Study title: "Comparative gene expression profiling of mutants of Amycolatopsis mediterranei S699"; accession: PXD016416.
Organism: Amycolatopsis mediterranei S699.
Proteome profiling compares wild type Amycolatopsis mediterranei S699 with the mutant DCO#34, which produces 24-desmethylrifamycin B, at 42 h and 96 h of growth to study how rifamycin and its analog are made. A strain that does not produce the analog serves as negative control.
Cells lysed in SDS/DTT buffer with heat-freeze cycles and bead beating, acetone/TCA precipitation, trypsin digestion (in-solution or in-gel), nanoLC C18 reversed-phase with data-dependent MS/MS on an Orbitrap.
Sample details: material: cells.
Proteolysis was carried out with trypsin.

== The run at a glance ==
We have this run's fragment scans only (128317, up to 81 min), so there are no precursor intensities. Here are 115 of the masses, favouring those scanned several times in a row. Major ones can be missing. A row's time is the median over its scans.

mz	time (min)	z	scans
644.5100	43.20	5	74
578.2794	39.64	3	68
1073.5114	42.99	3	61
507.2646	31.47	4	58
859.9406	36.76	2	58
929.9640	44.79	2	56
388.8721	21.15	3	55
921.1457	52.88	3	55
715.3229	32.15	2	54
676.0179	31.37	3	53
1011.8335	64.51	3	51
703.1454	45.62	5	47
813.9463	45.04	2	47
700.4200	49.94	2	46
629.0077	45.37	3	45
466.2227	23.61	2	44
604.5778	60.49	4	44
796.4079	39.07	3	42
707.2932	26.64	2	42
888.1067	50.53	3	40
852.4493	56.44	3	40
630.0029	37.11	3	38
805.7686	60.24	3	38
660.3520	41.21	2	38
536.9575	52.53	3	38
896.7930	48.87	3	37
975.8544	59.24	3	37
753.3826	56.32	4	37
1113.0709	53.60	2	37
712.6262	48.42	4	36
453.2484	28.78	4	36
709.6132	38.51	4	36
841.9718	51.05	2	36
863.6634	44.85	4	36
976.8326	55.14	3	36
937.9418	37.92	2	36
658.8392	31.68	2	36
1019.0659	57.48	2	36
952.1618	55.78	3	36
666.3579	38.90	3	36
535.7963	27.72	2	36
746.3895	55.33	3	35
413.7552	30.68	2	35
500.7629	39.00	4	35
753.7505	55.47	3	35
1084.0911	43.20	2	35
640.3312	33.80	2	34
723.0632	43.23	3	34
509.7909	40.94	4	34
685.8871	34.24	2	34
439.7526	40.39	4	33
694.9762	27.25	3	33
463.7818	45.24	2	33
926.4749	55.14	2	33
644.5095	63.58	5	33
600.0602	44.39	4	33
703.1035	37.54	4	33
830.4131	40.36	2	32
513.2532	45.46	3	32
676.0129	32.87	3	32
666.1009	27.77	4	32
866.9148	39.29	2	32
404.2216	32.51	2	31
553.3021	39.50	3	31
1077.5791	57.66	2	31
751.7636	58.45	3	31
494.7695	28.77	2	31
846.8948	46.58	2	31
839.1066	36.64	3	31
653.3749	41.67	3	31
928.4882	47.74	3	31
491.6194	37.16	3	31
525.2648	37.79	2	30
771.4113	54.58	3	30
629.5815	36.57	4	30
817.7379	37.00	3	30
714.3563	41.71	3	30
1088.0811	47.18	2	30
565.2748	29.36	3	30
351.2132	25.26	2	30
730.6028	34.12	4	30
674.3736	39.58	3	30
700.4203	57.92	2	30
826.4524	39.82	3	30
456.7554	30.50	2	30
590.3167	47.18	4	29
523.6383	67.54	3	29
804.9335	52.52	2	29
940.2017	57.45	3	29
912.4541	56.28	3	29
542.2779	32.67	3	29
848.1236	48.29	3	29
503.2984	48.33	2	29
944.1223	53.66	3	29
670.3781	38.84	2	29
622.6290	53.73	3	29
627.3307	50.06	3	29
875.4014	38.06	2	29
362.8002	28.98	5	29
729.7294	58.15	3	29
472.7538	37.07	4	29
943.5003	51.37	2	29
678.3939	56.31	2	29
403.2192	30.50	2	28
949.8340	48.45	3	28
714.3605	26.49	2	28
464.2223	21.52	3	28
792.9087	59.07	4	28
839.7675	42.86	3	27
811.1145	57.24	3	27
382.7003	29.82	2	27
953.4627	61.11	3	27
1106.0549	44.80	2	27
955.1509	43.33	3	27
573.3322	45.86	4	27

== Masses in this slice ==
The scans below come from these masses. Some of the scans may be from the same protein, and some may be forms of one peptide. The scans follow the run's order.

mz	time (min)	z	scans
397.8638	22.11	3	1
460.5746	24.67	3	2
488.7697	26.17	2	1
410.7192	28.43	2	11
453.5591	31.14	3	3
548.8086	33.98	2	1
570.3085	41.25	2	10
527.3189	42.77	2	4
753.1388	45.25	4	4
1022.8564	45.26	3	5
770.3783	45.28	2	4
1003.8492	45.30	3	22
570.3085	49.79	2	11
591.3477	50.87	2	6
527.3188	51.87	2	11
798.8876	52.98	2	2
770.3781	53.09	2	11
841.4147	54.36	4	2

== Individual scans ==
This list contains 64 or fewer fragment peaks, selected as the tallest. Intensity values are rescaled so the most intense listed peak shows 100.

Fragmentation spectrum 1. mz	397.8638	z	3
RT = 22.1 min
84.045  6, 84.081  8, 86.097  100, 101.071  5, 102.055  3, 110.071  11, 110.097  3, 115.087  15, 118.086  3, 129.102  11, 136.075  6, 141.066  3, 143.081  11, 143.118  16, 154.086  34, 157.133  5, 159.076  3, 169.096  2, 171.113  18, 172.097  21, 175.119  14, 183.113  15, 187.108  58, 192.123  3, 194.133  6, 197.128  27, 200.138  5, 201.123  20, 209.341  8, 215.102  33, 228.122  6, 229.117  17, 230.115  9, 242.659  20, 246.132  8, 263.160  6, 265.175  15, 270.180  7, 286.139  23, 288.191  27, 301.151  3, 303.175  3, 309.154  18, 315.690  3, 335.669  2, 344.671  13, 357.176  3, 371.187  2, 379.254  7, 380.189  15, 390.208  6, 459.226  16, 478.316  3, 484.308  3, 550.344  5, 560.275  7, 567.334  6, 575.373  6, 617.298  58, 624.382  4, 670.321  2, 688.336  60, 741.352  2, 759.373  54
Best match: no confident match

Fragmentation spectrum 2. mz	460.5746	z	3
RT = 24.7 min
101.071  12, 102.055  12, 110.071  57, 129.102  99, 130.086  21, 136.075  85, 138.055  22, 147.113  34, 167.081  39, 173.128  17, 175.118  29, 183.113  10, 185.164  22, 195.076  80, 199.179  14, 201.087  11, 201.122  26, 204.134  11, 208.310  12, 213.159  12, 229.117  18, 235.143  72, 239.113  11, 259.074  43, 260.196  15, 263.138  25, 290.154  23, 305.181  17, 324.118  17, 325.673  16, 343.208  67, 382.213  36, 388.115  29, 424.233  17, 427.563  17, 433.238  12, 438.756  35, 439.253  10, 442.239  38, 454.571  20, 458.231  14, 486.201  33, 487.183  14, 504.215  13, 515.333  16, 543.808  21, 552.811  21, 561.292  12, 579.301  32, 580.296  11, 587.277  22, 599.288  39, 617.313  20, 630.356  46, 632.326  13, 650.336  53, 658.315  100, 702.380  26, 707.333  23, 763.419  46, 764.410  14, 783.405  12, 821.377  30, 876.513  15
Best match: QM[+15.9949]EVILAHHTGK
Assignment confidence: very high, 99%
Peak assignments:
101.071  12 "a1", 102.055  12 "imm. E", 110.071  57 "imm. H", 129.102  99 "y1-18", 130.086  21 "y1-17", 136.075  85 "unknown", 138.055  22 "unknown", 147.113  34 "y1", 167.081  39 "unknown", 173.128  17 "unknown", 175.118  29 "unknown", 183.113  10 "unknown", 185.164  22 "VI-28 internal", 195.076  80 "unknown", 199.179  14 "unknown", 201.087  11 "unknown", 201.122  26 "EV-28 internal", 204.134  11 "y2", 208.310  12 "unknown", 213.159  12 "VI internal", 229.117  18 "EV internal", 235.143  72 "unknown", 239.113  11 "HT internal", 259.074  43 "b2-17", 260.196  15 "unknown", 263.138  25 "unknown", 290.154  23 "y5^2", 305.181  17 "y3", 324.118  17 "unknown", 325.673  16 "y6^2", 343.208  67 "unknown", 382.213  36 "y7^2", 388.115  29 "b3-17", 424.233  17 "y4-18", 427.563  17 "unknown", 433.238  12 "unknown", 438.756  35 "y8^2", 439.253  10 "unknown", 442.239  38 "y4", 454.571  20 "parent-18^3", 458.231  14 "unknown", 486.201  33 "b4-18", 487.183  14 "b4-17", 504.215  13 "b4", 515.333  16 "unknown", 543.808  21 "y10-18^2", 552.811  21 "y10^2", 561.292  12 "y5-18", 579.301  32 "y5", 580.296  11 "unknown", 587.277  22 "unknown", 599.288  39 "b5-18", 617.313  20 "b11^2", 630.356  46 "unknown", 632.326  13 "y6-18", 650.336  53 "y6", 658.315  100 "unknown", 702.380  26 "unknown", 707.333  23 "unknown", 763.419  46 "y7", 764.410  14 "unknown", 783.405  12 "b7-18", 821.377  30 "unknown", 876.513  15 "y8"
Likely co-fragmented peptide: VYAEDPAR/2 at m/z 460.73, with 175.118 [y1]; 263.138 [b2]; 343.208 [y3]; 587.277 [y5]; 658.315 [y6]; 821.377 [y7]

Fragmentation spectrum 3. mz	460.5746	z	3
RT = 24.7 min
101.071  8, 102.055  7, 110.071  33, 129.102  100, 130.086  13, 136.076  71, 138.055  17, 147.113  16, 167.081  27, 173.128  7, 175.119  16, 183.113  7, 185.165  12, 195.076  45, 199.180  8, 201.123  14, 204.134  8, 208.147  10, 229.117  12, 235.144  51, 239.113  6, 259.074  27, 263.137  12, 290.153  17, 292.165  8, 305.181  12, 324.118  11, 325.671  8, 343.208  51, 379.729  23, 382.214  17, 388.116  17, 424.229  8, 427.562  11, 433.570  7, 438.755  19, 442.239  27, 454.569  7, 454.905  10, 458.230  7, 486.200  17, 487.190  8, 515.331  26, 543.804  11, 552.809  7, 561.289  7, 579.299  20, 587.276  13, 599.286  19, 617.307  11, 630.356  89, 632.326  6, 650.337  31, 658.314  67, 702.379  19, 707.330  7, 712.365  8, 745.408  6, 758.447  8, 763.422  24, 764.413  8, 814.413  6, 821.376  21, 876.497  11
The same precursor as scan 2 and at about the same time. The peaks in common include that scan's y5^2, y6, y6^2, y7, y7^2, y8, y8^2 and y10^2.
Best match: QM[+15.9949]EVILAHHTGK
Assignment confidence: very high, 99%
Peak assignments:
101.071  8 "a1", 102.055  7 "imm. E", 110.071  33 "imm. H", 129.102  100 "y1-18", 130.086  13 "y1-17", 136.076  71 "unknown", 138.055  17 "unknown", 147.113  16 "y1", 167.081  27 "unknown", 173.128  7 "unknown", 175.119  16 "unknown", 183.113  7 "unknown", 185.165  12 "unknown", 195.076  45 "unknown", 199.180  8 "unknown", 201.123  14 "unknown", 204.134  8 "y2", 208.147  10 "unknown", 229.117  12 "unknown", 235.144  51 "unknown", 239.113  6 "unknown", 259.074  27 "b2-17", 263.137  12 "unknown", 290.153  17 "y5^2", 292.165  8 "unknown", 305.181  12 "y3", 324.118  11 "unknown", 325.671  8 "y6^2", 343.208  51 "unknown", 379.729  23 "unknown", 382.214  17 "y7^2", 388.116  17 "b3-17", 424.229  8 "y4-18", 427.562  11 "unknown", 433.570  7 "unknown", 438.755  19 "y8^2", 442.239  27 "y4", 454.569  7 "parent-18^3", 454.905  10 "parent-18^3 iso1", 458.230  7 "unknown", 486.200  17 "b4-18", 487.190  8 "b4-17", 515.331  26 "unknown", 543.804  11 "y10-18^2", 552.809  7 "y10^2", 561.289  7 "y5-18", 579.299  20 "y5", 587.276  13 "unknown", 599.286  19 "b5-18", 617.307  11 "unknown", 630.356  89 "unknown", 632.326  6 "y6-18", 650.337  31 "y6", 658.314  67 "unknown", 702.379  19 "unknown", 707.330  7 "unknown", 712.365  8 "b6-18", 745.408  6 "y7-18", 758.447  8 "unknown", 763.422  24 "y7", 764.413  8 "unknown", 814.413  6 "unknown", 821.376  21 "unknown", 876.497  11 "y8"
Likely co-fragmented peptide: VYAEDPAR/2 at m/z 460.73, with 175.119 [y1]; 263.137 [b2]; 343.208 [y3]; 587.276 [y5]; 658.314 [y6]; 821.376 [y7]

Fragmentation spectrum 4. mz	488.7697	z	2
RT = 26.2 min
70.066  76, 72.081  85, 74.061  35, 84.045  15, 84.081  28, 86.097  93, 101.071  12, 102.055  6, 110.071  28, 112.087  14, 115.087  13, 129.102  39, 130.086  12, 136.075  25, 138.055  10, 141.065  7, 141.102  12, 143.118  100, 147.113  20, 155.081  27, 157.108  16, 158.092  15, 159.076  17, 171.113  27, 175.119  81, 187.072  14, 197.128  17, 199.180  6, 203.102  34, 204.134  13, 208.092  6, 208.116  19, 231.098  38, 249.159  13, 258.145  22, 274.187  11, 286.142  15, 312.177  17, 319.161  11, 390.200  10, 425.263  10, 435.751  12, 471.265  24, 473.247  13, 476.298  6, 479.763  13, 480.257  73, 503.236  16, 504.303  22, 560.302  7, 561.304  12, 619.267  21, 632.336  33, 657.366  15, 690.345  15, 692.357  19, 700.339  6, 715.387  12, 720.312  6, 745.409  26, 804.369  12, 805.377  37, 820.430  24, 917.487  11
Best match: RYALPNSR
Assignment confidence: very high, 99%
Peak assignments:
70.066  76 "imm. P", 72.081  85 "unknown", 74.061  35 "unknown", 84.045  15 "unknown", 84.081  28 "unknown", 86.097  93 "imm. L/I", 101.071  12 "unknown", 102.055  6 "unknown", 110.071  28 "unknown", 112.087  14 "imm. R-17", 115.087  13 "unknown", 129.102  39 "unknown", 130.086  12 "unknown", 136.075  25 "imm. Y", 138.055  10 "unknown", 141.065  7 "unknown", 141.102  12 "unknown", 143.118  100 "unknown", 147.113  20 "unknown", 155.081  27 "unknown", 157.108  16 "y1-18", 158.092  15 "y1-17", 159.076  17 "unknown", 171.113  27 "unknown", 175.119  81 "y1", 187.072  14 "unknown", 197.128  17 "unknown", 199.180  6 "unknown", 203.102  34 "unknown", 204.134  13 "unknown", 208.092  6 "unknown", 208.116  19 "unknown", 231.098  38 "unknown", 249.159  13 "unknown", 258.145  22 "unknown", 274.187  11 "unknown", 286.142  15 "unknown", 312.177  17 "unknown", 319.161  11 "unknown", 390.200  10 "unknown", 425.263  10 "unknown", 435.751  12 "unknown", 471.265  24 "unknown", 473.247  13 "y4", 476.298  6 "unknown", 479.763  13 "parent-18^2", 480.257  73 "parent-17^2", 503.236  16 "unknown", 504.303  22 "unknown", 560.302  7 "unknown", 561.304  12 "unknown", 619.267  21 "unknown", 632.336  33 "unknown", 657.366  15 "y6", 690.345  15 "unknown", 692.357  19 "unknown", 700.339  6 "unknown", 715.387  12 "b6", 720.312  6 "unknown", 745.409  26 "unknown", 804.369  12 "unknown", 805.377  37 "unknown", 820.430  24 "y7", 917.487  11 "unknown"
Likely co-fragmented peptide: AVDEGLADGK/2 at m/z 487.74, with 147.113 [y1]; 171.113 [b2]; 204.134 [y2]; 286.142 [b3]; 319.161 [y3]; 390.200 [y4]; 560.302 [y6]; 804.369 [y8]

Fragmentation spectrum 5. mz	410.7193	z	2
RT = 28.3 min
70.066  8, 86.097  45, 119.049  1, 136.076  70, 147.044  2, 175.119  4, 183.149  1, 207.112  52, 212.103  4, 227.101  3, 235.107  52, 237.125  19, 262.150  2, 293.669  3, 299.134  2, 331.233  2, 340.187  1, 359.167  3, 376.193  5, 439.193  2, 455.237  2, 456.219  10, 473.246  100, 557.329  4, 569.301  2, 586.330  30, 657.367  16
Relative to scan 4, this peptide measures about 156.10 Da lighter. The peaks in common include scan 4's y1, y4 and y6.
Best match: YALPNSR
Assignment confidence: very high, 99%
Peak assignments:
70.066  8 "imm. P", 86.097  45 "imm. L/I", 119.049  1 "unknown", 136.076  70 "imm. Y", 147.044  2 "unknown", 175.119  4 "y1", 183.149  1 "unknown", 207.112  52 "a2", 212.103  4 "PN internal", 227.101  3 "unknown", 235.107  52 "b2", 237.125  19 "y4^2", 262.150  2 "y2", 293.669  3 "y5^2", 299.134  2 "PNS internal", 331.233  2 "unknown", 340.187  1 "unknown", 359.167  3 "y3-17", 376.193  5 "y3", 439.193  2 "unknown", 455.237  2 "y4-18", 456.219  10 "y4-17", 473.246  100 "y4", 557.329  4 "unknown", 569.301  2 "y5-17", 586.330  30 "y5", 657.367  16 "y6"

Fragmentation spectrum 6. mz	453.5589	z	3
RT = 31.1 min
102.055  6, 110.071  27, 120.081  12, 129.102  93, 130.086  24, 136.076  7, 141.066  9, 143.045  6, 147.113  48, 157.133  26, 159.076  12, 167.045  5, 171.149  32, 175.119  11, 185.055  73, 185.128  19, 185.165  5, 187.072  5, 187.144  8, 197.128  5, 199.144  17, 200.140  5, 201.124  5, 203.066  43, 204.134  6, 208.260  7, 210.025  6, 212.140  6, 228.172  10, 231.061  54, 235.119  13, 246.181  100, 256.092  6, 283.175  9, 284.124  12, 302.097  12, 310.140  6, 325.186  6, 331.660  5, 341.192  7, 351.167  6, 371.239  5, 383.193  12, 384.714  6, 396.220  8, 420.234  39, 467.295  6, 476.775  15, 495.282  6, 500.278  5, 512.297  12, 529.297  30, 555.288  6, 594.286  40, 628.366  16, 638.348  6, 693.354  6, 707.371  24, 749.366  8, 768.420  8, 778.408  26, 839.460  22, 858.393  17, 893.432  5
Best match: none found

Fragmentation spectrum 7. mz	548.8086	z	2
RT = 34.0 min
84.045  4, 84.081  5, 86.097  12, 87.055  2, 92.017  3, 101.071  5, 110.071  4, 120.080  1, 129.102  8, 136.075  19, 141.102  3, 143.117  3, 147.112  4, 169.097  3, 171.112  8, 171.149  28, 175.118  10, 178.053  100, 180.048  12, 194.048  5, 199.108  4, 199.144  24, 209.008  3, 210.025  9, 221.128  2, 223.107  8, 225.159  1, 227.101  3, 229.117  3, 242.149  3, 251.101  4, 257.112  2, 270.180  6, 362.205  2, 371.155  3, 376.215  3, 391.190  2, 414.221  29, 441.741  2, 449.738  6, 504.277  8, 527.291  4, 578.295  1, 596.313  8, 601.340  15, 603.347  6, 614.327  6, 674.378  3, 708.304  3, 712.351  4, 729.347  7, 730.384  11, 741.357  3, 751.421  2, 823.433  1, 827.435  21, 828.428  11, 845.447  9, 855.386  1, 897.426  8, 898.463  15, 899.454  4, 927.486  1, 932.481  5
Best match: VVAPEGGVVNR
Assignment confidence: very high, 99%
Peak assignments:
84.045  4 "imm. E-18", 84.081  5 "unknown", 86.097  12 "unknown", 87.055  2 "imm. N", 92.017  3 "unknown", 101.071  5 "unknown", 110.071  4 "unknown", 120.080  1 "unknown", 129.102  8 "unknown", 136.075  19 "unknown", 141.102  3 "unknown", 143.117  3 "unknown", 147.112  4 "unknown", 169.097  3 "unknown", 171.112  8 "unknown", 171.149  28 "a2", 175.118  10 "y1", 178.053  100 "unknown", 180.048  12 "unknown", 194.048  5 "unknown", 199.108  4 "unknown", 199.144  24 "b2", 209.008  3 "unknown", 210.025  9 "unknown", 221.128  2 "unknown", 223.107  8 "unknown", 225.159  1 "unknown", 227.101  3 "unknown", 229.117  3 "unknown", 242.149  3 "unknown", 251.101  4 "unknown", 257.112  2 "unknown", 270.180  6 "b3", 362.205  2 "unknown", 371.155  3 "unknown", 376.215  3 "unknown", 391.190  2 "unknown", 414.221  29 "y8^2", 441.741  2 "unknown", 449.738  6 "y9^2", 504.277  8 "unknown", 527.291  4 "y5-17", 578.295  1 "unknown", 596.313  8 "unknown", 601.340  15 "y6", 603.347  6 "unknown", 614.327  6 "unknown", 674.378  3 "unknown", 708.304  3 "unknown", 712.351  4 "unknown", 729.347  7 "unknown", 730.384  11 "y7", 741.357  3 "unknown", 751.421  2 "unknown", 823.433  1 "unknown", 827.435  21 "y8", 828.428  11 "unknown", 845.447  9 "unknown", 855.386  1 "unknown", 897.426  8 "unknown", 898.463  15 "y9", 899.454  4 "unknown", 927.486  1 "unknown", 932.481  5 "unknown"

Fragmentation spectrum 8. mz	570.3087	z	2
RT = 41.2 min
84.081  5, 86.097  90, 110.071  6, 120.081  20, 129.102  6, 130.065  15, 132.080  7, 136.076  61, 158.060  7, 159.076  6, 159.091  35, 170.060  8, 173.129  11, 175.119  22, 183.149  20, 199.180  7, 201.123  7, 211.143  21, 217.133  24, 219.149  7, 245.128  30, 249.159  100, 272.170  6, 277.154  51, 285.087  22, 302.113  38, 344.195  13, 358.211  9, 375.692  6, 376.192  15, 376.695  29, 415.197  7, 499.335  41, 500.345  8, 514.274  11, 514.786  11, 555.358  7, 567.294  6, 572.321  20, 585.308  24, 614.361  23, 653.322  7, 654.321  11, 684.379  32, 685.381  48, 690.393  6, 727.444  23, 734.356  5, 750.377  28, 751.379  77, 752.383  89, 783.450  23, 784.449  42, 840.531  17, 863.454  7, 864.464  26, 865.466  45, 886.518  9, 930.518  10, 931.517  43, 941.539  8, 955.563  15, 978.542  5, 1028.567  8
Best match: YILPSYVER
Assignment confidence: very high, 99%
Peak assignments:
84.081  5 "unknown", 86.097  90 "imm. L/I", 110.071  6 "unknown", 120.081  20 "unknown", 129.102  6 "unknown", 130.065  15 "unknown", 132.080  7 "unknown", 136.076  61 "imm. Y", 158.060  7 "unknown", 159.076  6 "unknown", 159.091  35 "unknown", 170.060  8 "unknown", 173.129  11 "unknown", 175.119  22 "y1", 183.149  20 "unknown", 199.180  7 "unknown", 201.123  7 "unknown", 211.143  21 "unknown", 217.133  24 "unknown", 219.149  7 "unknown", 245.128  30 "unknown", 249.159  100 "a2", 272.170  6 "unknown", 277.154  51 "b2", 285.087  22 "unknown", 302.113  38 "unknown", 344.195  13 "unknown", 358.211  9 "unknown", 375.692  6 "y6^2", 376.192  15 "unknown", 376.695  29 "unknown", 415.197  7 "unknown", 499.335  41 "unknown", 500.345  8 "unknown", 514.274  11 "unknown", 514.786  11 "unknown", 555.358  7 "unknown", 567.294  6 "unknown", 572.321  20 "unknown", 585.308  24 "unknown", 614.361  23 "unknown", 653.322  7 "y5", 654.321  11 "unknown", 684.379  32 "unknown", 685.381  48 "unknown", 690.393  6 "unknown", 727.444  23 "unknown", 734.356  5 "unknown", 750.377  28 "y6", 751.379  77 "unknown", 752.383  89 "unknown", 783.450  23 "unknown", 784.449  42 "unknown", 840.531  17 "unknown", 863.454  7 "y7", 864.464  26 "unknown", 865.466  45 "unknown", 886.518  9 "unknown", 930.518  10 "unknown", 931.517  43 "unknown", 941.539  8 "unknown", 955.563  15 "unknown", 978.542  5 "unknown", 1028.567  8 "unknown"

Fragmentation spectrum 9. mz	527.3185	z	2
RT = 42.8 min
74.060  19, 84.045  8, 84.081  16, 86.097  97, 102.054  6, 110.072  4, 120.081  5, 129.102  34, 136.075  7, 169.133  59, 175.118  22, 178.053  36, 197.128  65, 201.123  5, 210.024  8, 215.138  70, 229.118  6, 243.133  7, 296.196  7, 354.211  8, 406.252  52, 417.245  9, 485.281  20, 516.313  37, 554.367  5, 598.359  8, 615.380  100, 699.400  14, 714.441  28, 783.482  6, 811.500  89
Best match: EIPVVVLER
Assignment confidence: very high, 99%
Peak assignments:
74.060  19 "unknown", 84.045  8 "imm. E-18", 84.081  16 "unknown", 86.097  97 "imm. L/I", 102.054  6 "a1", 110.072  4 "unknown", 120.081  5 "unknown", 129.102  34 "unknown", 136.075  7 "unknown", 169.133  59 "PV-28 internal", 175.118  22 "y1", 178.053  36 "unknown", 197.128  65 "PV internal", 201.123  5 "unknown", 210.024  8 "unknown", 215.138  70 "a2", 229.118  6 "unknown", 243.133  7 "b2", 296.196  7 "PVV internal", 354.211  8 "unknown", 406.252  52 "y7^2", 417.245  9 "y3", 485.281  20 "unknown", 516.313  37 "y4", 554.367  5 "unknown", 598.359  8 "y5-17", 615.380  100 "y5", 699.400  14 "unknown", 714.441  28 "y6", 783.482  6 "unknown", 811.500  89 "y7"

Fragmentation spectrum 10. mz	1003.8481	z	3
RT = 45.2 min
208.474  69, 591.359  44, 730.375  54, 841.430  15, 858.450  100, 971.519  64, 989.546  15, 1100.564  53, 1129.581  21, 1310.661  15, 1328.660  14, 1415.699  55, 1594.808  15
Best match: VLIHQPATEGTYGQVSDLEIQANEIQR
Assignment confidence: high, 90%
Peak assignments:
208.474  69 "unknown", 591.359  44 "b5", 730.375  54 "y6", 841.430  15 "b16^2", 858.450  100 "y7", 971.519  64 "y8", 989.546  15 "b9", 1100.564  53 "y9", 1129.581  21 "b11-18", 1310.661  15 "b12", 1328.660  14 "y11", 1415.699  55 "y12", 1594.808  15 "b15"

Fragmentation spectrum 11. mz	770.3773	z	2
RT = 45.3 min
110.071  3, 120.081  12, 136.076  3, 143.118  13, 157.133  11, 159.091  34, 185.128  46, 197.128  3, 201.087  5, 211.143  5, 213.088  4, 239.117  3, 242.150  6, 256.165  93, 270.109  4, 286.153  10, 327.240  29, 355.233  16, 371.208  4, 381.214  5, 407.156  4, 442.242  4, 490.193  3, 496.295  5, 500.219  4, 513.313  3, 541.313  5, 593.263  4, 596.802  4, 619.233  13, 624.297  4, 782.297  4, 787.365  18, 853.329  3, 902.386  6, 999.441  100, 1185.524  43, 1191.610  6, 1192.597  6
Best match: LAAVWPDYNEYAK
Assignment confidence: very high, 99%
Peak assignments:
110.071  3 "unknown", 120.081  12 "unknown", 136.076  3 "imm. Y", 143.118  13 "unknown", 157.133  11 "a2", 159.091  34 "imm. W", 185.128  46 "b2", 197.128  3 "unknown", 201.087  5 "unknown", 211.143  5 "unknown", 213.088  4 "PD internal", 239.117  3 "unknown", 242.150  6 "AAV internal", 256.165  93 "b3", 270.109  4 "unknown", 286.153  10 "VW internal", 327.240  29 "a4", 355.233  16 "b4", 371.208  4 "unknown", 381.214  5 "y3", 407.156  4 "YNE internal", 442.242  4 "unknown", 490.193  3 "PDYN internal", 496.295  5 "unknown", 500.219  4 "y8^2", 513.313  3 "unknown", 541.313  5 "b5", 593.263  4 "y9^2", 596.802  4 "unknown", 619.233  13 "PDYNE internal", 624.297  4 "y5", 782.297  4 "PDYNEY internal", 787.365  18 "y6", 853.329  3 "unknown", 902.386  6 "y7", 999.441  100 "y8", 1185.524  43 "y9", 1191.610  6 "unknown", 1192.597  6 "unknown"

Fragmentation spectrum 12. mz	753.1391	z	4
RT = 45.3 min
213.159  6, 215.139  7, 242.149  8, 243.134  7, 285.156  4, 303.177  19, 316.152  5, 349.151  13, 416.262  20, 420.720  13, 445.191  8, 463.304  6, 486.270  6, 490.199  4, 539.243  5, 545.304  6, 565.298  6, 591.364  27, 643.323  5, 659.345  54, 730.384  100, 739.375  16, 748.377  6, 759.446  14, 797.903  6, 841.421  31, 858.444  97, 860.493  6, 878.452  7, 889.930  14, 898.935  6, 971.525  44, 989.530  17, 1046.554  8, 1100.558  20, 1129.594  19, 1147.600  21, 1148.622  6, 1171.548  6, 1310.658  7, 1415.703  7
The same neutral mass as scan 10, at another charge and at about the same time. Shared peaks include that scan's b9, b12, b16^2, y6, y7, y8, y9 and y12.
Best match: VLIHQPATEGTYGQVSDLEIQANEIQR
Assignment confidence: very high, 99%
Peak assignments:
213.159  6 "b2", 215.139  7 "LE-28 internal", 242.149  8 "IQ internal", 243.134  7 "LE internal", 285.156  4 "GQV internal", 303.177  19 "y2", 316.152  5 "SDL internal", 349.151  13 "YGQ internal", 416.262  20 "y3", 420.720  13 "y7-18^2", 445.191  8 "SDLE internal", 463.304  6 "b4", 486.270  6 "y8^2", 490.199  4 "unknown", 539.243  5 "unknown", 545.304  6 "y4", 565.298  6 "b11-18^2", 591.364  27 "b5", 643.323  5 "unknown", 659.345  54 "y5", 730.384  100 "y6", 739.375  16 "b14-18^2", 748.377  6 "b14^2", 759.446  14 "b7", 797.903  6 "b15^2", 841.421  31 "b16^2", 858.444  97 "y7", 860.493  6 "b8", 878.452  7 "unknown", 889.930  14 "b17-18^2", 898.935  6 "b17^2", 971.525  44 "y8", 989.530  17 "b9", 1046.554  8 "b10", 1100.558  20 "y9", 1129.594  19 "b11-18", 1147.600  21 "b11", 1148.622  6 "unknown", 1171.548  6 "unknown", 1310.658  7 "b12", 1415.703  7 "y12"

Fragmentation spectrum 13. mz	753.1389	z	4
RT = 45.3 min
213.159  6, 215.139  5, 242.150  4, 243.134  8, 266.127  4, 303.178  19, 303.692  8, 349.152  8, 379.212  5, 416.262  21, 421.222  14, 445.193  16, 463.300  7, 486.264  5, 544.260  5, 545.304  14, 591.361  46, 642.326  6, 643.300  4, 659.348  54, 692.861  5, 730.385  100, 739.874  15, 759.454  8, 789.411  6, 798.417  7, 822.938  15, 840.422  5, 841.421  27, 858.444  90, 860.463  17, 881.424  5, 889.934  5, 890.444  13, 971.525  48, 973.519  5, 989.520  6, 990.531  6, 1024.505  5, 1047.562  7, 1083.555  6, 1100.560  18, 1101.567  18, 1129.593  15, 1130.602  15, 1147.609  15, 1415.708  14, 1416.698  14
Same precursor as scan 12 and at about the same time. Recurring here: scan 12's y4, y5, y6, y7, y8, y8^2, y9 and y12.
Best match: VLIHQPATEGTYGQVSDLEIQANEIQR
Assignment confidence: very high, 99%
Peak assignments:
213.159  6 "b2", 215.139  5 "LE-28 internal", 242.150  4 "IQ internal", 243.134  8 "LE internal", 266.127  4 "HQ internal", 303.178  19 "y2", 303.692  8 "unknown", 349.152  8 "YGQ internal", 379.212  5 "unknown", 416.262  21 "y3", 421.222  14 "unknown", 445.193  16 "SDLE internal", 463.300  7 "b4", 486.264  5 "y8^2", 544.260  5 "unknown", 545.304  14 "y4", 591.361  46 "b5", 642.326  6 "y5-17", 643.300  4 "unknown", 659.348  54 "y5", 692.861  5 "unknown", 730.385  100 "y6", 739.874  15 "b14-17^2", 759.454  8 "b7", 789.411  6 "b15-17^2", 798.417  7 "unknown", 822.938  15 "unknown", 840.422  5 "y7-18", 841.421  27 "b16^2", 858.444  90 "y7", 860.463  17 "unknown", 881.424  5 "unknown", 889.934  5 "b17-18^2", 890.444  13 "b17-17^2", 971.525  48 "y8", 973.519  5 "unknown", 989.520  6 "unknown", 990.531  6 "unknown", 1024.505  5 "unknown", 1047.562  7 "unknown", 1083.555  6 "y9-17", 1100.560  18 "y9", 1101.567  18 "y9 iso1", 1129.593  15 "b11-18", 1130.602  15 "b11-18 iso1", 1147.609  15 "b11", 1415.708  14 "y12", 1416.698  14 "unknown"

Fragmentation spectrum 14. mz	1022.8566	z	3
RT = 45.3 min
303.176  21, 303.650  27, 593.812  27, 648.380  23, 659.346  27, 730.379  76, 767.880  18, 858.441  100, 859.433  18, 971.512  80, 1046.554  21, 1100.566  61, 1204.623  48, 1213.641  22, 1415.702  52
Best match: [+57.0215]-VLIHQPATEGTYGQVSDLEIQANEIQR
Assignment confidence: very low, 25%
Other candidates: VLIH[+57.0215]QPATEGTYGQVSDLEIQANEIQR (very low, 15%)
The peaks do not settle the modification site.
Peak assignments for the first candidate:
303.176  21 "y2", 303.650  27 "unknown", 593.812  27 "b11-18^2", 648.380  23 "b5", 659.346  27 "y5", 730.379  76 "y6", 767.880  18 "b14-18^2", 858.441  100 "y7", 859.433  18 "unknown", 971.512  80 "y8", 1046.554  21 "b9", 1100.566  61 "y9", 1204.623  48 "b11", 1213.641  22 "y10", 1415.702  52 "y12"

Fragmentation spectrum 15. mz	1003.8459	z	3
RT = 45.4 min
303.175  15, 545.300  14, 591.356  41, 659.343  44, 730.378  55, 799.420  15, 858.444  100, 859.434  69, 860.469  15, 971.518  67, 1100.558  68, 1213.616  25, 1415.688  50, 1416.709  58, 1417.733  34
Same precursor as scan 10 and at about the same time. Shared peaks include scan 10's b5, y6, y8, y9 and y12.
Best match: VLIHQPATEGTYGQVSDLEIQANEIQR
Assignment confidence: high, 90%
Peak assignments:
303.175  15 "y2", 545.300  14 "y4", 591.356  41 "b5", 659.343  44 "y5", 730.378  55 "y6", 799.420  15 "unknown", 858.444  100 "unknown", 859.434  69 "unknown", 860.469  15 "unknown", 971.518  67 "y8", 1100.558  68 "y9", 1213.616  25 "unknown", 1415.688  50 "y12", 1416.709  58 "unknown", 1417.733  34 "unknown"

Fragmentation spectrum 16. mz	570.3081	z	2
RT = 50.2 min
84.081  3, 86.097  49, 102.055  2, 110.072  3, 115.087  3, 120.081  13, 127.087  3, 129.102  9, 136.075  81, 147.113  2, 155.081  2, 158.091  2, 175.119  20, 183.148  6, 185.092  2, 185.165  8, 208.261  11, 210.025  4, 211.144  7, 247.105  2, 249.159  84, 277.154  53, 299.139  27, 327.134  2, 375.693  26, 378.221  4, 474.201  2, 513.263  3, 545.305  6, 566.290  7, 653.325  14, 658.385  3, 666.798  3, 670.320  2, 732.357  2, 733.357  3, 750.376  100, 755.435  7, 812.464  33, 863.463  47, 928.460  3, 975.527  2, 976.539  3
Same precursor as scan 8, but 9 min later. Recurring here: that scan's b2, y1, y5, y6, y6^2 and y7.
Best match: YILPSYVER
Assignment confidence: very high, 99%
Peak assignments:
84.081  3 "unknown", 86.097  49 "imm. L/I", 102.055  2 "imm. E", 110.072  3 "unknown", 115.087  3 "unknown", 120.081  13 "unknown", 127.087  3 "unknown", 129.102  9 "unknown", 136.075  81 "imm. Y", 147.113  2 "unknown", 155.081  2 "unknown", 158.091  2 "y1-17", 175.119  20 "y1", 183.148  6 "LP-28 internal", 185.092  2 "PS internal", 185.165  8 "unknown", 208.261  11 "unknown", 210.025  4 "unknown", 211.144  7 "LP internal", 247.105  2 "unknown", 249.159  84 "a2", 277.154  53 "b2", 299.139  27 "unknown", 327.134  2 "unknown", 375.693  26 "y6^2", 378.221  4 "unknown", 474.201  2 "unknown", 513.263  3 "unknown", 545.305  6 "unknown", 566.290  7 "y4", 653.325  14 "y5", 658.385  3 "unknown", 666.798  3 "unknown", 670.320  2 "unknown", 732.357  2 "y6-18", 733.357  3 "y6-17", 750.376  100 "y6", 755.435  7 "unknown", 812.464  33 "unknown", 863.463  47 "y7", 928.460  3 "unknown", 975.527  2 "unknown", 976.539  3 "y8"

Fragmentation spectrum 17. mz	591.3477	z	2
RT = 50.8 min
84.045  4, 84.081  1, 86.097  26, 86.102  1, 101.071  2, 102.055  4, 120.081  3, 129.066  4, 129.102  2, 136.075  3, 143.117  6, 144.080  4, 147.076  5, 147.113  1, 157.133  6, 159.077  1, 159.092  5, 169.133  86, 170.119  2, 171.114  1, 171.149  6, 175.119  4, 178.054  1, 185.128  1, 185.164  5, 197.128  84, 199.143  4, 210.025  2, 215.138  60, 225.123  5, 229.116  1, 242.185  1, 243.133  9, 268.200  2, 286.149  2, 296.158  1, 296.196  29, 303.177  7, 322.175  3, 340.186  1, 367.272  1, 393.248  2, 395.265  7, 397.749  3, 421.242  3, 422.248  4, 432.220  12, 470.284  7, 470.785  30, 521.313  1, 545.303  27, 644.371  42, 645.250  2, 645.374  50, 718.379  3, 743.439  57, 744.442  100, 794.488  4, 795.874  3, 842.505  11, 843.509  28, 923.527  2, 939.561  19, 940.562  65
Relative to scan 9, the neutral mass is about 128.06 Da heavier. Recurring here: that scan's b2. Shifted by that mass: scan 9's y1 to 303.177 (y2 here), y3 to 545.303 (y4 here), y4 to 644.371 (y5 here), y5 to 743.439 (y6 here), y6 to 842.505 (y7 here).
Best match: EIPVVVLERQ
Assignment confidence: very high, 99%
Peak assignments:
84.045  4 "imm. E-18", 84.081  1 "unknown", 86.097  26 "imm. L/I", 86.102  1 "unknown", 101.071  2 "imm. Q", 102.055  4 "a1", 120.081  3 "unknown", 129.066  4 "y1-18", 129.102  2 "unknown", 136.075  3 "unknown", 143.117  6 "unknown", 144.080  4 "unknown", 147.076  5 "y1", 147.113  1 "unknown", 157.133  6 "unknown", 159.077  1 "unknown", 159.092  5 "unknown", 169.133  86 "unknown", 170.119  2 "unknown", 171.114  1 "unknown", 171.149  6 "unknown", 175.119  4 "unknown", 178.054  1 "unknown", 185.128  1 "unknown", 185.164  5 "unknown", 197.128  84 "unknown", 199.143  4 "unknown", 210.025  2 "unknown", 215.138  60 "a2", 225.123  5 "b2-18", 229.116  1 "unknown", 242.185  1 "unknown", 243.133  9 "b2", 268.200  2 "unknown", 286.149  2 "y2-17", 296.158  1 "unknown", 296.196  29 "PVV internal", 303.177  7 "y2", 322.175  3 "b3-18", 340.186  1 "b3", 367.272  1 "unknown", 393.248  2 "unknown", 395.265  7 "PVVV internal", 397.749  3 "unknown", 421.242  3 "b4-18", 422.248  4 "unknown", 432.220  12 "y3", 470.284  7 "y8^2", 470.785  30 "unknown", 521.313  1 "unknown", 545.303  27 "y4", 644.371  42 "y5", 645.250  2 "unknown", 645.374  50 "unknown", 718.379  3 "unknown", 743.439  57 "y6", 744.442  100 "unknown", 794.488  4 "unknown", 795.874  3 "unknown", 842.505  11 "y7", 843.509  28 "unknown", 923.527  2 "unknown", 939.561  19 "y8", 940.562  65 "unknown"

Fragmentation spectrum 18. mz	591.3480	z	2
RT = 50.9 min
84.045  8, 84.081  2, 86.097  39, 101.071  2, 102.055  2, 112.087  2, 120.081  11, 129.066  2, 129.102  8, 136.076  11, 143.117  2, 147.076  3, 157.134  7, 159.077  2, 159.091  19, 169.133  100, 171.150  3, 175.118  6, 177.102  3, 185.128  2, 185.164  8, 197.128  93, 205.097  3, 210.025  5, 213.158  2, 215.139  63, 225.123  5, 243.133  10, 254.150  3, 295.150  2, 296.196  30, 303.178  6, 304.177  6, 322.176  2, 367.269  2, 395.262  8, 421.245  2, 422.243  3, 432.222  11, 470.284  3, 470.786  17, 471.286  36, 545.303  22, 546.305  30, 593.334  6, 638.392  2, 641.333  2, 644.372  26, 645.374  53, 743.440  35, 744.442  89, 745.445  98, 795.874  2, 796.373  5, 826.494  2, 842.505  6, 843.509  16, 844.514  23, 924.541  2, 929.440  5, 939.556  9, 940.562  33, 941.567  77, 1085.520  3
The same precursor as scan 17 and at about the same time. The peaks in common include that scan's y2, y3, y4, y5, y6, y7, y8 and y8^2.
Best match: EIPVVVLERQ
Assignment confidence: very high, 99%
Peak assignments:
84.045  8 "imm. E-18", 84.081  2 "unknown", 86.097  39 "imm. L/I", 101.071  2 "imm. Q", 102.055  2 "a1", 112.087  2 "imm. R-17", 120.081  11 "unknown", 129.066  2 "y1-18", 129.102  8 "unknown", 136.076  11 "unknown", 143.117  2 "unknown", 147.076  3 "y1", 157.134  7 "unknown", 159.077  2 "unknown", 159.091  19 "unknown", 169.133  100 "unknown", 171.150  3 "unknown", 175.118  6 "unknown", 177.102  3 "unknown", 185.128  2 "unknown", 185.164  8 "unknown", 197.128  93 "unknown", 205.097  3 "unknown", 210.025  5 "unknown", 213.158  2 "unknown", 215.139  63 "a2", 225.123  5 "b2-18", 243.133  10 "b2", 254.150  3 "unknown", 295.150  2 "unknown", 296.196  30 "PVV internal", 303.178  6 "y2", 304.177  6 "unknown", 322.176  2 "b3-18", 367.269  2 "unknown", 395.262  8 "PVVV internal", 421.245  2 "b4-18", 422.243  3 "unknown", 432.222  11 "y3", 470.284  3 "y8^2", 470.786  17 "unknown", 471.286  36 "unknown", 545.303  22 "y4", 546.305  30 "unknown", 593.334  6 "unknown", 638.392  2 "unknown", 641.333  2 "unknown", 644.372  26 "y5", 645.374  53 "unknown", 743.440  35 "y6", 744.442  89 "unknown", 745.445  98 "unknown", 795.874  2 "unknown", 796.373  5 "unknown", 826.494  2 "unknown", 842.505  6 "y7", 843.509  16 "unknown", 844.514  23 "unknown", 924.541  2 "unknown", 929.440  5 "unknown", 939.556  9 "y8", 940.562  33 "unknown", 941.567  77 "unknown", 1085.520  3 "unknown"

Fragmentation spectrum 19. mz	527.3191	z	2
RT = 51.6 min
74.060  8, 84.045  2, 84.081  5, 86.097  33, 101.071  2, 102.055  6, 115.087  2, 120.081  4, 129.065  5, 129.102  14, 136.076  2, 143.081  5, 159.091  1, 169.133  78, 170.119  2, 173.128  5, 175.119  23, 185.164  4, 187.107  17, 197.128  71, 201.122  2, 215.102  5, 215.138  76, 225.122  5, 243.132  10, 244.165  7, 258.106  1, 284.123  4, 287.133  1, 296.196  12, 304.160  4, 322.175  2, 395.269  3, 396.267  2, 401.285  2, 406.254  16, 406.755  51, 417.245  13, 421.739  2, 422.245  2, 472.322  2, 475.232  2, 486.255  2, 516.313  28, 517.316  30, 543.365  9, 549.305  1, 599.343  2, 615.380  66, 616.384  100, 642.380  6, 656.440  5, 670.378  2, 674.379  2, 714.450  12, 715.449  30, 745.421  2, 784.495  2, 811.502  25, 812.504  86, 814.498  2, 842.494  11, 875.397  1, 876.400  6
Same precursor as scan 9, but 9 min later. Shared peaks include that scan's b2, y1, y3, y4, y5, y6, y7 and y7^2.
Best match: EIPVVVLER
Assignment confidence: very high, 99%
Peak assignments:
74.060  8 "unknown", 84.045  2 "imm. E-18", 84.081  5 "unknown", 86.097  33 "imm. L/I", 101.071  2 "unknown", 102.055  6 "a1", 115.087  2 "unknown", 120.081  4 "unknown", 129.065  5 "unknown", 129.102  14 "unknown", 136.076  2 "unknown", 143.081  5 "unknown", 159.091  1 "unknown", 169.133  78 "unknown", 170.119  2 "unknown", 173.128  5 "unknown", 175.119  23 "y1", 185.164  4 "unknown", 187.107  17 "unknown", 197.128  71 "unknown", 201.122  2 "unknown", 215.102  5 "unknown", 215.138  76 "a2", 225.122  5 "b2-18", 243.132  10 "b2", 244.165  7 "unknown", 258.106  1 "unknown", 284.123  4 "unknown", 287.133  1 "y2-17", 296.196  12 "PVV internal", 304.160  4 "y2", 322.175  2 "b3-18", 395.269  3 "unknown", 396.267  2 "unknown", 401.285  2 "unknown", 406.254  16 "y7^2", 406.755  51 "unknown", 417.245  13 "y3", 421.739  2 "unknown", 422.245  2 "unknown", 472.322  2 "unknown", 475.232  2 "unknown", 486.255  2 "unknown", 516.313  28 "y4", 517.316  30 "unknown", 543.365  9 "unknown", 549.305  1 "unknown", 599.343  2 "unknown", 615.380  66 "y5", 616.384  100 "unknown", 642.380  6 "unknown", 656.440  5 "unknown", 670.378  2 "unknown", 674.379  2 "unknown", 714.450  12 "y6", 715.449  30 "unknown", 745.421  2 "unknown", 784.495  2 "unknown", 811.502  25 "y7", 812.504  86 "unknown", 814.498  2 "unknown", 842.494  11 "unknown", 875.397  1 "unknown", 876.400  6 "unknown"

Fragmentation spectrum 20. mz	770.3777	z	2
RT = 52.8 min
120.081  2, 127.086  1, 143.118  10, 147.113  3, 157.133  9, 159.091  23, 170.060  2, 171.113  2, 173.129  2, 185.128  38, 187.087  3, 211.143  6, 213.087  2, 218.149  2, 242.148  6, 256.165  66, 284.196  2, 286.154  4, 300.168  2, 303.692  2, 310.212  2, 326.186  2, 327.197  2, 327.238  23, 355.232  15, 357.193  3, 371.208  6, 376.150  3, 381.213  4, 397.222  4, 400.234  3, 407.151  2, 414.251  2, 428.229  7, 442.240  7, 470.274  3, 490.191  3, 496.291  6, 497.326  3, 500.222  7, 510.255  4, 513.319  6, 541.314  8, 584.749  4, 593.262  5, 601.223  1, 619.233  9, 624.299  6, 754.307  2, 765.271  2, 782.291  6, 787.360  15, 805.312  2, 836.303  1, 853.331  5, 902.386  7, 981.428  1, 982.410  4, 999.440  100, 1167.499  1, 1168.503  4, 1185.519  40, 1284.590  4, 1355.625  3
Same precursor as scan 11, but 8 min later. The peaks in common include scan 11's y3, y5, y6, y7, y8, y8^2, y9 and y9^2.
Best match: LAAVWPDYNEYAK
Assignment confidence: very high, 99%
Peak assignments:
120.081  2 "unknown", 127.086  1 "unknown", 143.118  10 "AV-28 internal", 147.113  3 "y1", 157.133  9 "a2", 159.091  23 "imm. W", 170.060  2 "unknown", 171.113  2 "AV internal", 173.129  2 "unknown", 185.128  38 "b2", 187.087  3 "unknown", 211.143  6 "unknown", 213.087  2 "PD internal", 218.149  2 "y2", 242.148  6 "AAV internal", 256.165  66 "b3", 284.196  2 "unknown", 286.154  4 "VW internal", 300.168  2 "unknown", 303.692  2 "unknown", 310.212  2 "unknown", 326.186  2 "unknown", 327.197  2 "unknown", 327.238  23 "a4", 355.232  15 "b4", 357.193  3 "AVW internal", 371.208  6 "unknown", 376.150  3 "PDY internal", 381.213  4 "y3", 397.222  4 "unknown", 400.234  3 "unknown", 407.151  2 "unknown", 414.251  2 "unknown", 428.229  7 "AAVW internal", 442.240  7 "unknown", 470.274  3 "unknown", 490.191  3 "PDYN internal", 496.291  6 "unknown", 497.326  3 "unknown", 500.222  7 "y8^2", 510.255  4 "y4", 513.319  6 "a5", 541.314  8 "b5", 584.749  4 "y9-17^2", 593.262  5 "y9^2", 601.223  1 "unknown", 619.233  9 "PDYNE internal", 624.299  6 "y5", 754.307  2 "unknown", 765.271  2 "unknown", 782.291  6 "unknown", 787.360  15 "y6", 805.312  2 "unknown", 836.303  1 "unknown", 853.331  5 "unknown", 902.386  7 "y7", 981.428  1 "y8-18", 982.410  4 "y8-17", 999.440  100 "y8", 1167.499  1 "y9-18", 1168.503  4 "y9-17", 1185.519  40 "y9", 1284.590  4 "y10", 1355.625  3 "y11"

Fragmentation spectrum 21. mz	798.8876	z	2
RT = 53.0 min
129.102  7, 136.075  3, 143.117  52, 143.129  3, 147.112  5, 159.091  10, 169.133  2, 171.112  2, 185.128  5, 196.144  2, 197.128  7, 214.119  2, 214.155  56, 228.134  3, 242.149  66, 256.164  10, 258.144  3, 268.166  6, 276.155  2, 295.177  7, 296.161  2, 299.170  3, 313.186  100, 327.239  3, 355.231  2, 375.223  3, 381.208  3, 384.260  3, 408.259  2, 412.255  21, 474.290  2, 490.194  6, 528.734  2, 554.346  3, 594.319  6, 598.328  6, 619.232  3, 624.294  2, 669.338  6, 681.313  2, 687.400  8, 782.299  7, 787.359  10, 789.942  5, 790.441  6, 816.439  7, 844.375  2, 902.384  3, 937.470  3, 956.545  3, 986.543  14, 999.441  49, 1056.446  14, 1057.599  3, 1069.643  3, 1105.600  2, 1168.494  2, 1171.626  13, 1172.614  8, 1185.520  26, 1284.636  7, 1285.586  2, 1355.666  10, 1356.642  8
Against scan 20, the neutral mass is about 57.02 Da heavier. The peaks in common include that scan's y1, y3, y5, y6, y7, y8 and y9. Moved by the same mass: scan 20's b2 to 242.149, b3 to 313.186, b4 to 412.255, b5 to 598.328.
Best match: [+57.0215]-LAAVWPDYNEYAK
Assignment confidence: high, 85%
Peak assignments:
129.102  7 "y1-18", 136.075  3 "imm. Y", 143.117  52 "a1", 143.129  3 "unknown", 147.112  5 "y1", 159.091  10 "imm. W", 169.133  2 "unknown", 171.112  2 "b1", 185.128  5 "unknown", 196.144  2 "unknown", 197.128  7 "unknown", 214.119  2 "unknown", 214.155  56 "a2", 228.134  3 "unknown", 242.149  66 "b2", 256.164  10 "unknown", 258.144  3 "unknown", 268.166  6 "unknown", 276.155  2 "unknown", 295.177  7 "b3-18", 296.161  2 "unknown", 299.170  3 "unknown", 313.186  100 "b3", 327.239  3 "unknown", 355.231  2 "unknown", 375.223  3 "unknown", 381.208  3 "y3", 384.260  3 "a4", 408.259  2 "unknown", 412.255  21 "b4", 474.290  2 "unknown", 490.194  6 "PDYN internal", 528.734  2 "unknown", 554.346  3 "unknown", 594.319  6 "unknown", 598.328  6 "b5", 619.232  3 "PDYNE internal", 624.294  2 "y5", 669.338  6 "unknown", 681.313  2 "unknown", 687.400  8 "unknown", 782.299  7 "PDYNEY internal", 787.359  10 "y6", 789.942  5 "unknown", 790.441  6 "unknown", 816.439  7 "unknown", 844.375  2 "unknown", 902.384  3 "y7", 937.470  3 "unknown", 956.545  3 "unknown", 986.543  14 "unknown", 999.441  49 "y8", 1056.446  14 "unknown", 1057.599  3 "unknown", 1069.643  3 "unknown", 1105.600  2 "unknown", 1168.494  2 "y9-17", 1171.626  13 "unknown", 1172.614  8 "unknown", 1185.520  26 "y9", 1284.636  7 "unknown", 1285.586  2 "unknown", 1355.666  10 "unknown", 1356.642  8 "unknown"

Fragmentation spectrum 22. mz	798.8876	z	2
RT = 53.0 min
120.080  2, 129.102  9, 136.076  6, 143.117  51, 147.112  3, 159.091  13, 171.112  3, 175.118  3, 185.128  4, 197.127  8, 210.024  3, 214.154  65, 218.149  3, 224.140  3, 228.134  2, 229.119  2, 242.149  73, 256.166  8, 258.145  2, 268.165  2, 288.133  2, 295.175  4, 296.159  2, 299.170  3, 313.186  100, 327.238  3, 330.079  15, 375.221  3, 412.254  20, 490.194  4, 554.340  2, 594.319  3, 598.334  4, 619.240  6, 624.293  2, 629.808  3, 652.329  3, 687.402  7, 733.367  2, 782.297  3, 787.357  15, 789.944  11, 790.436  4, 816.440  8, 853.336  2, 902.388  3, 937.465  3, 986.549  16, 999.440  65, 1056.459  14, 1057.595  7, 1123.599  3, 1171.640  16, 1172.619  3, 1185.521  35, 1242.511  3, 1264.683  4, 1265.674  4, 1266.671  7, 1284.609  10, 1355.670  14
Same precursor as scan 21 and at about the same time. Recurring here: scan 21's b4, b5, y1, y5, y6, y7, y8 and y9.
Best match: [+57.0215]-LAAVWPDYNEYAK
Assignment confidence: high, 85%
Peak assignments:
120.080  2 "unknown", 129.102  9 "y1-18", 136.076  6 "imm. Y", 143.117  51 "a1", 147.112  3 "y1", 159.091  13 "imm. W", 171.112  3 "b1", 175.118  3 "unknown", 185.128  4 "unknown", 197.127  8 "unknown", 210.024  3 "unknown", 214.154  65 "a2", 218.149  3 "y2", 224.140  3 "b2-18", 228.134  2 "unknown", 229.119  2 "unknown", 242.149  73 "b2", 256.166  8 "unknown", 258.145  2 "unknown", 268.165  2 "unknown", 288.133  2 "unknown", 295.175  4 "b3-18", 296.159  2 "unknown", 299.170  3 "unknown", 313.186  100 "b3", 327.238  3 "unknown", 330.079  15 "unknown", 375.221  3 "unknown", 412.254  20 "b4", 490.194  4 "PDYN internal", 554.340  2 "unknown", 594.319  3 "unknown", 598.334  4 "b5", 619.240  6 "unknown", 624.293  2 "y5", 629.808  3 "unknown", 652.329  3 "unknown", 687.402  7 "unknown", 733.367  2 "unknown", 782.297  3 "PDYNEY internal", 787.357  15 "y6", 789.944  11 "unknown", 790.436  4 "unknown", 816.440  8 "unknown", 853.336  2 "unknown", 902.388  3 "y7", 937.465  3 "unknown", 986.549  16 "unknown", 999.440  65 "y8", 1056.459  14 "unknown", 1057.595  7 "unknown", 1123.599  3 "unknown", 1171.640  16 "unknown", 1172.619  3 "unknown", 1185.521  35 "y9", 1242.511  3 "unknown", 1264.683  4 "unknown", 1265.674  4 "unknown", 1266.671  7 "unknown", 1284.609  10 "unknown", 1355.670  14 "unknown"

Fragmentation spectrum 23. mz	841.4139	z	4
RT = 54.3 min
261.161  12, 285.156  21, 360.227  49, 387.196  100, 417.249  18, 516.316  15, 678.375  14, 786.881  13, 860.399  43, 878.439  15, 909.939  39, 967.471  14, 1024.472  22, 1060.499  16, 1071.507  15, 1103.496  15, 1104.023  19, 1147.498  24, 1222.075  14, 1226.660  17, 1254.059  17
Best match: VIFLGVQVDDASANDVM[+15.9949]AQLLHLEHEDPDR
Assignment confidence: high, 90%
Peak assignments:
261.161  12 "unknown", 285.156  21 "GVQ internal", 360.227  49 "b3", 387.196  100 "y3", 417.249  18 "FLGV internal", 516.316  15 "unknown", 678.375  14 "unknown", 786.881  13 "y13^2", 860.399  43 "y14^2", 878.439  15 "unknown", 909.939  39 "y15^2", 967.471  14 "y16^2", 1024.472  22 "y17^2", 1060.499  16 "unknown", 1071.507  15 "y19-64^2", 1103.496  15 "y19^2", 1104.023  19 "unknown", 1147.498  24 "y9", 1222.075  14 "unknown", 1226.660  17 "b12-18", 1254.059  17 "y22^2"

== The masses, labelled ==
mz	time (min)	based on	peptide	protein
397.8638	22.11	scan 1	unknown	-
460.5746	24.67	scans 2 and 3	QM[+15.9949]EVILAHHTGK	clpP
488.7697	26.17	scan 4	RYALPNSR	clpP
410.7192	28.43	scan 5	YALPNSR	clpP
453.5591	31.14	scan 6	unknown	-
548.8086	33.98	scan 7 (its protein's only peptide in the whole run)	VVAPEGGVVNR	Anti-sigma factor antagonist (A0A9R0P4B9) (rests on one peptide)
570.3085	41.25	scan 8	YILPSYVER	clpP
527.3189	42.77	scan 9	EIPVVVLER	Nitroreductase (A0A9R0P3I8)
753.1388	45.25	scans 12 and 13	VLIHQPATEGTYGQVSDLEIQANEIQR	clpP
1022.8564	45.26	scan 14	[+57.0215]-VLIHQPATEGTYGQVSDLEIQANEIQR (only a guess)	clpP, if the peptide is right
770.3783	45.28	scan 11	LAAVWPDYNEYAK	Nitroreductase (A0A9R0P3I8)
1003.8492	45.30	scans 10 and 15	VLIHQPATEGTYGQVSDLEIQANEIQR	clpP
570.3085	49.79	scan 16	YILPSYVER	clpP
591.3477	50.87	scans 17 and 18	EIPVVVLERQ	Nitroreductase (A0A9R0P3I8)
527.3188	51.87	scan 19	EIPVVVLER	Nitroreductase (A0A9R0P3I8)
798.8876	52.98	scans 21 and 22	[+57.0215]-LAAVWPDYNEYAK	Nitroreductase (A0A9R0P3I8)
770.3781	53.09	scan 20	LAAVWPDYNEYAK	Nitroreductase (A0A9R0P3I8)
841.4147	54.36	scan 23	VIFLGVQVDDASANDVM[+15.9949]AQLLHLEHEDPDR	clpP

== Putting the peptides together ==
- Scans 2, 3, 4, 5, 8, 10, 12, 13, 15, 16 and 23: 6 peptides of ATP-dependent Clp protease proteolytic subunit (clpP, A0A9R0UC39). These scans cover residues 20-28, 47-76, 130-164 and 168-179 of its 217 residues. Scan 14 may belong here too.
- Scans 9, 11, 17, 18, 19, 20, 21 and 22: 3 peptides of Nitroreductase (RAM_35585, A0A9R0P3I8). These scans cover residues 108-120 and 125-134 of its 134 residues.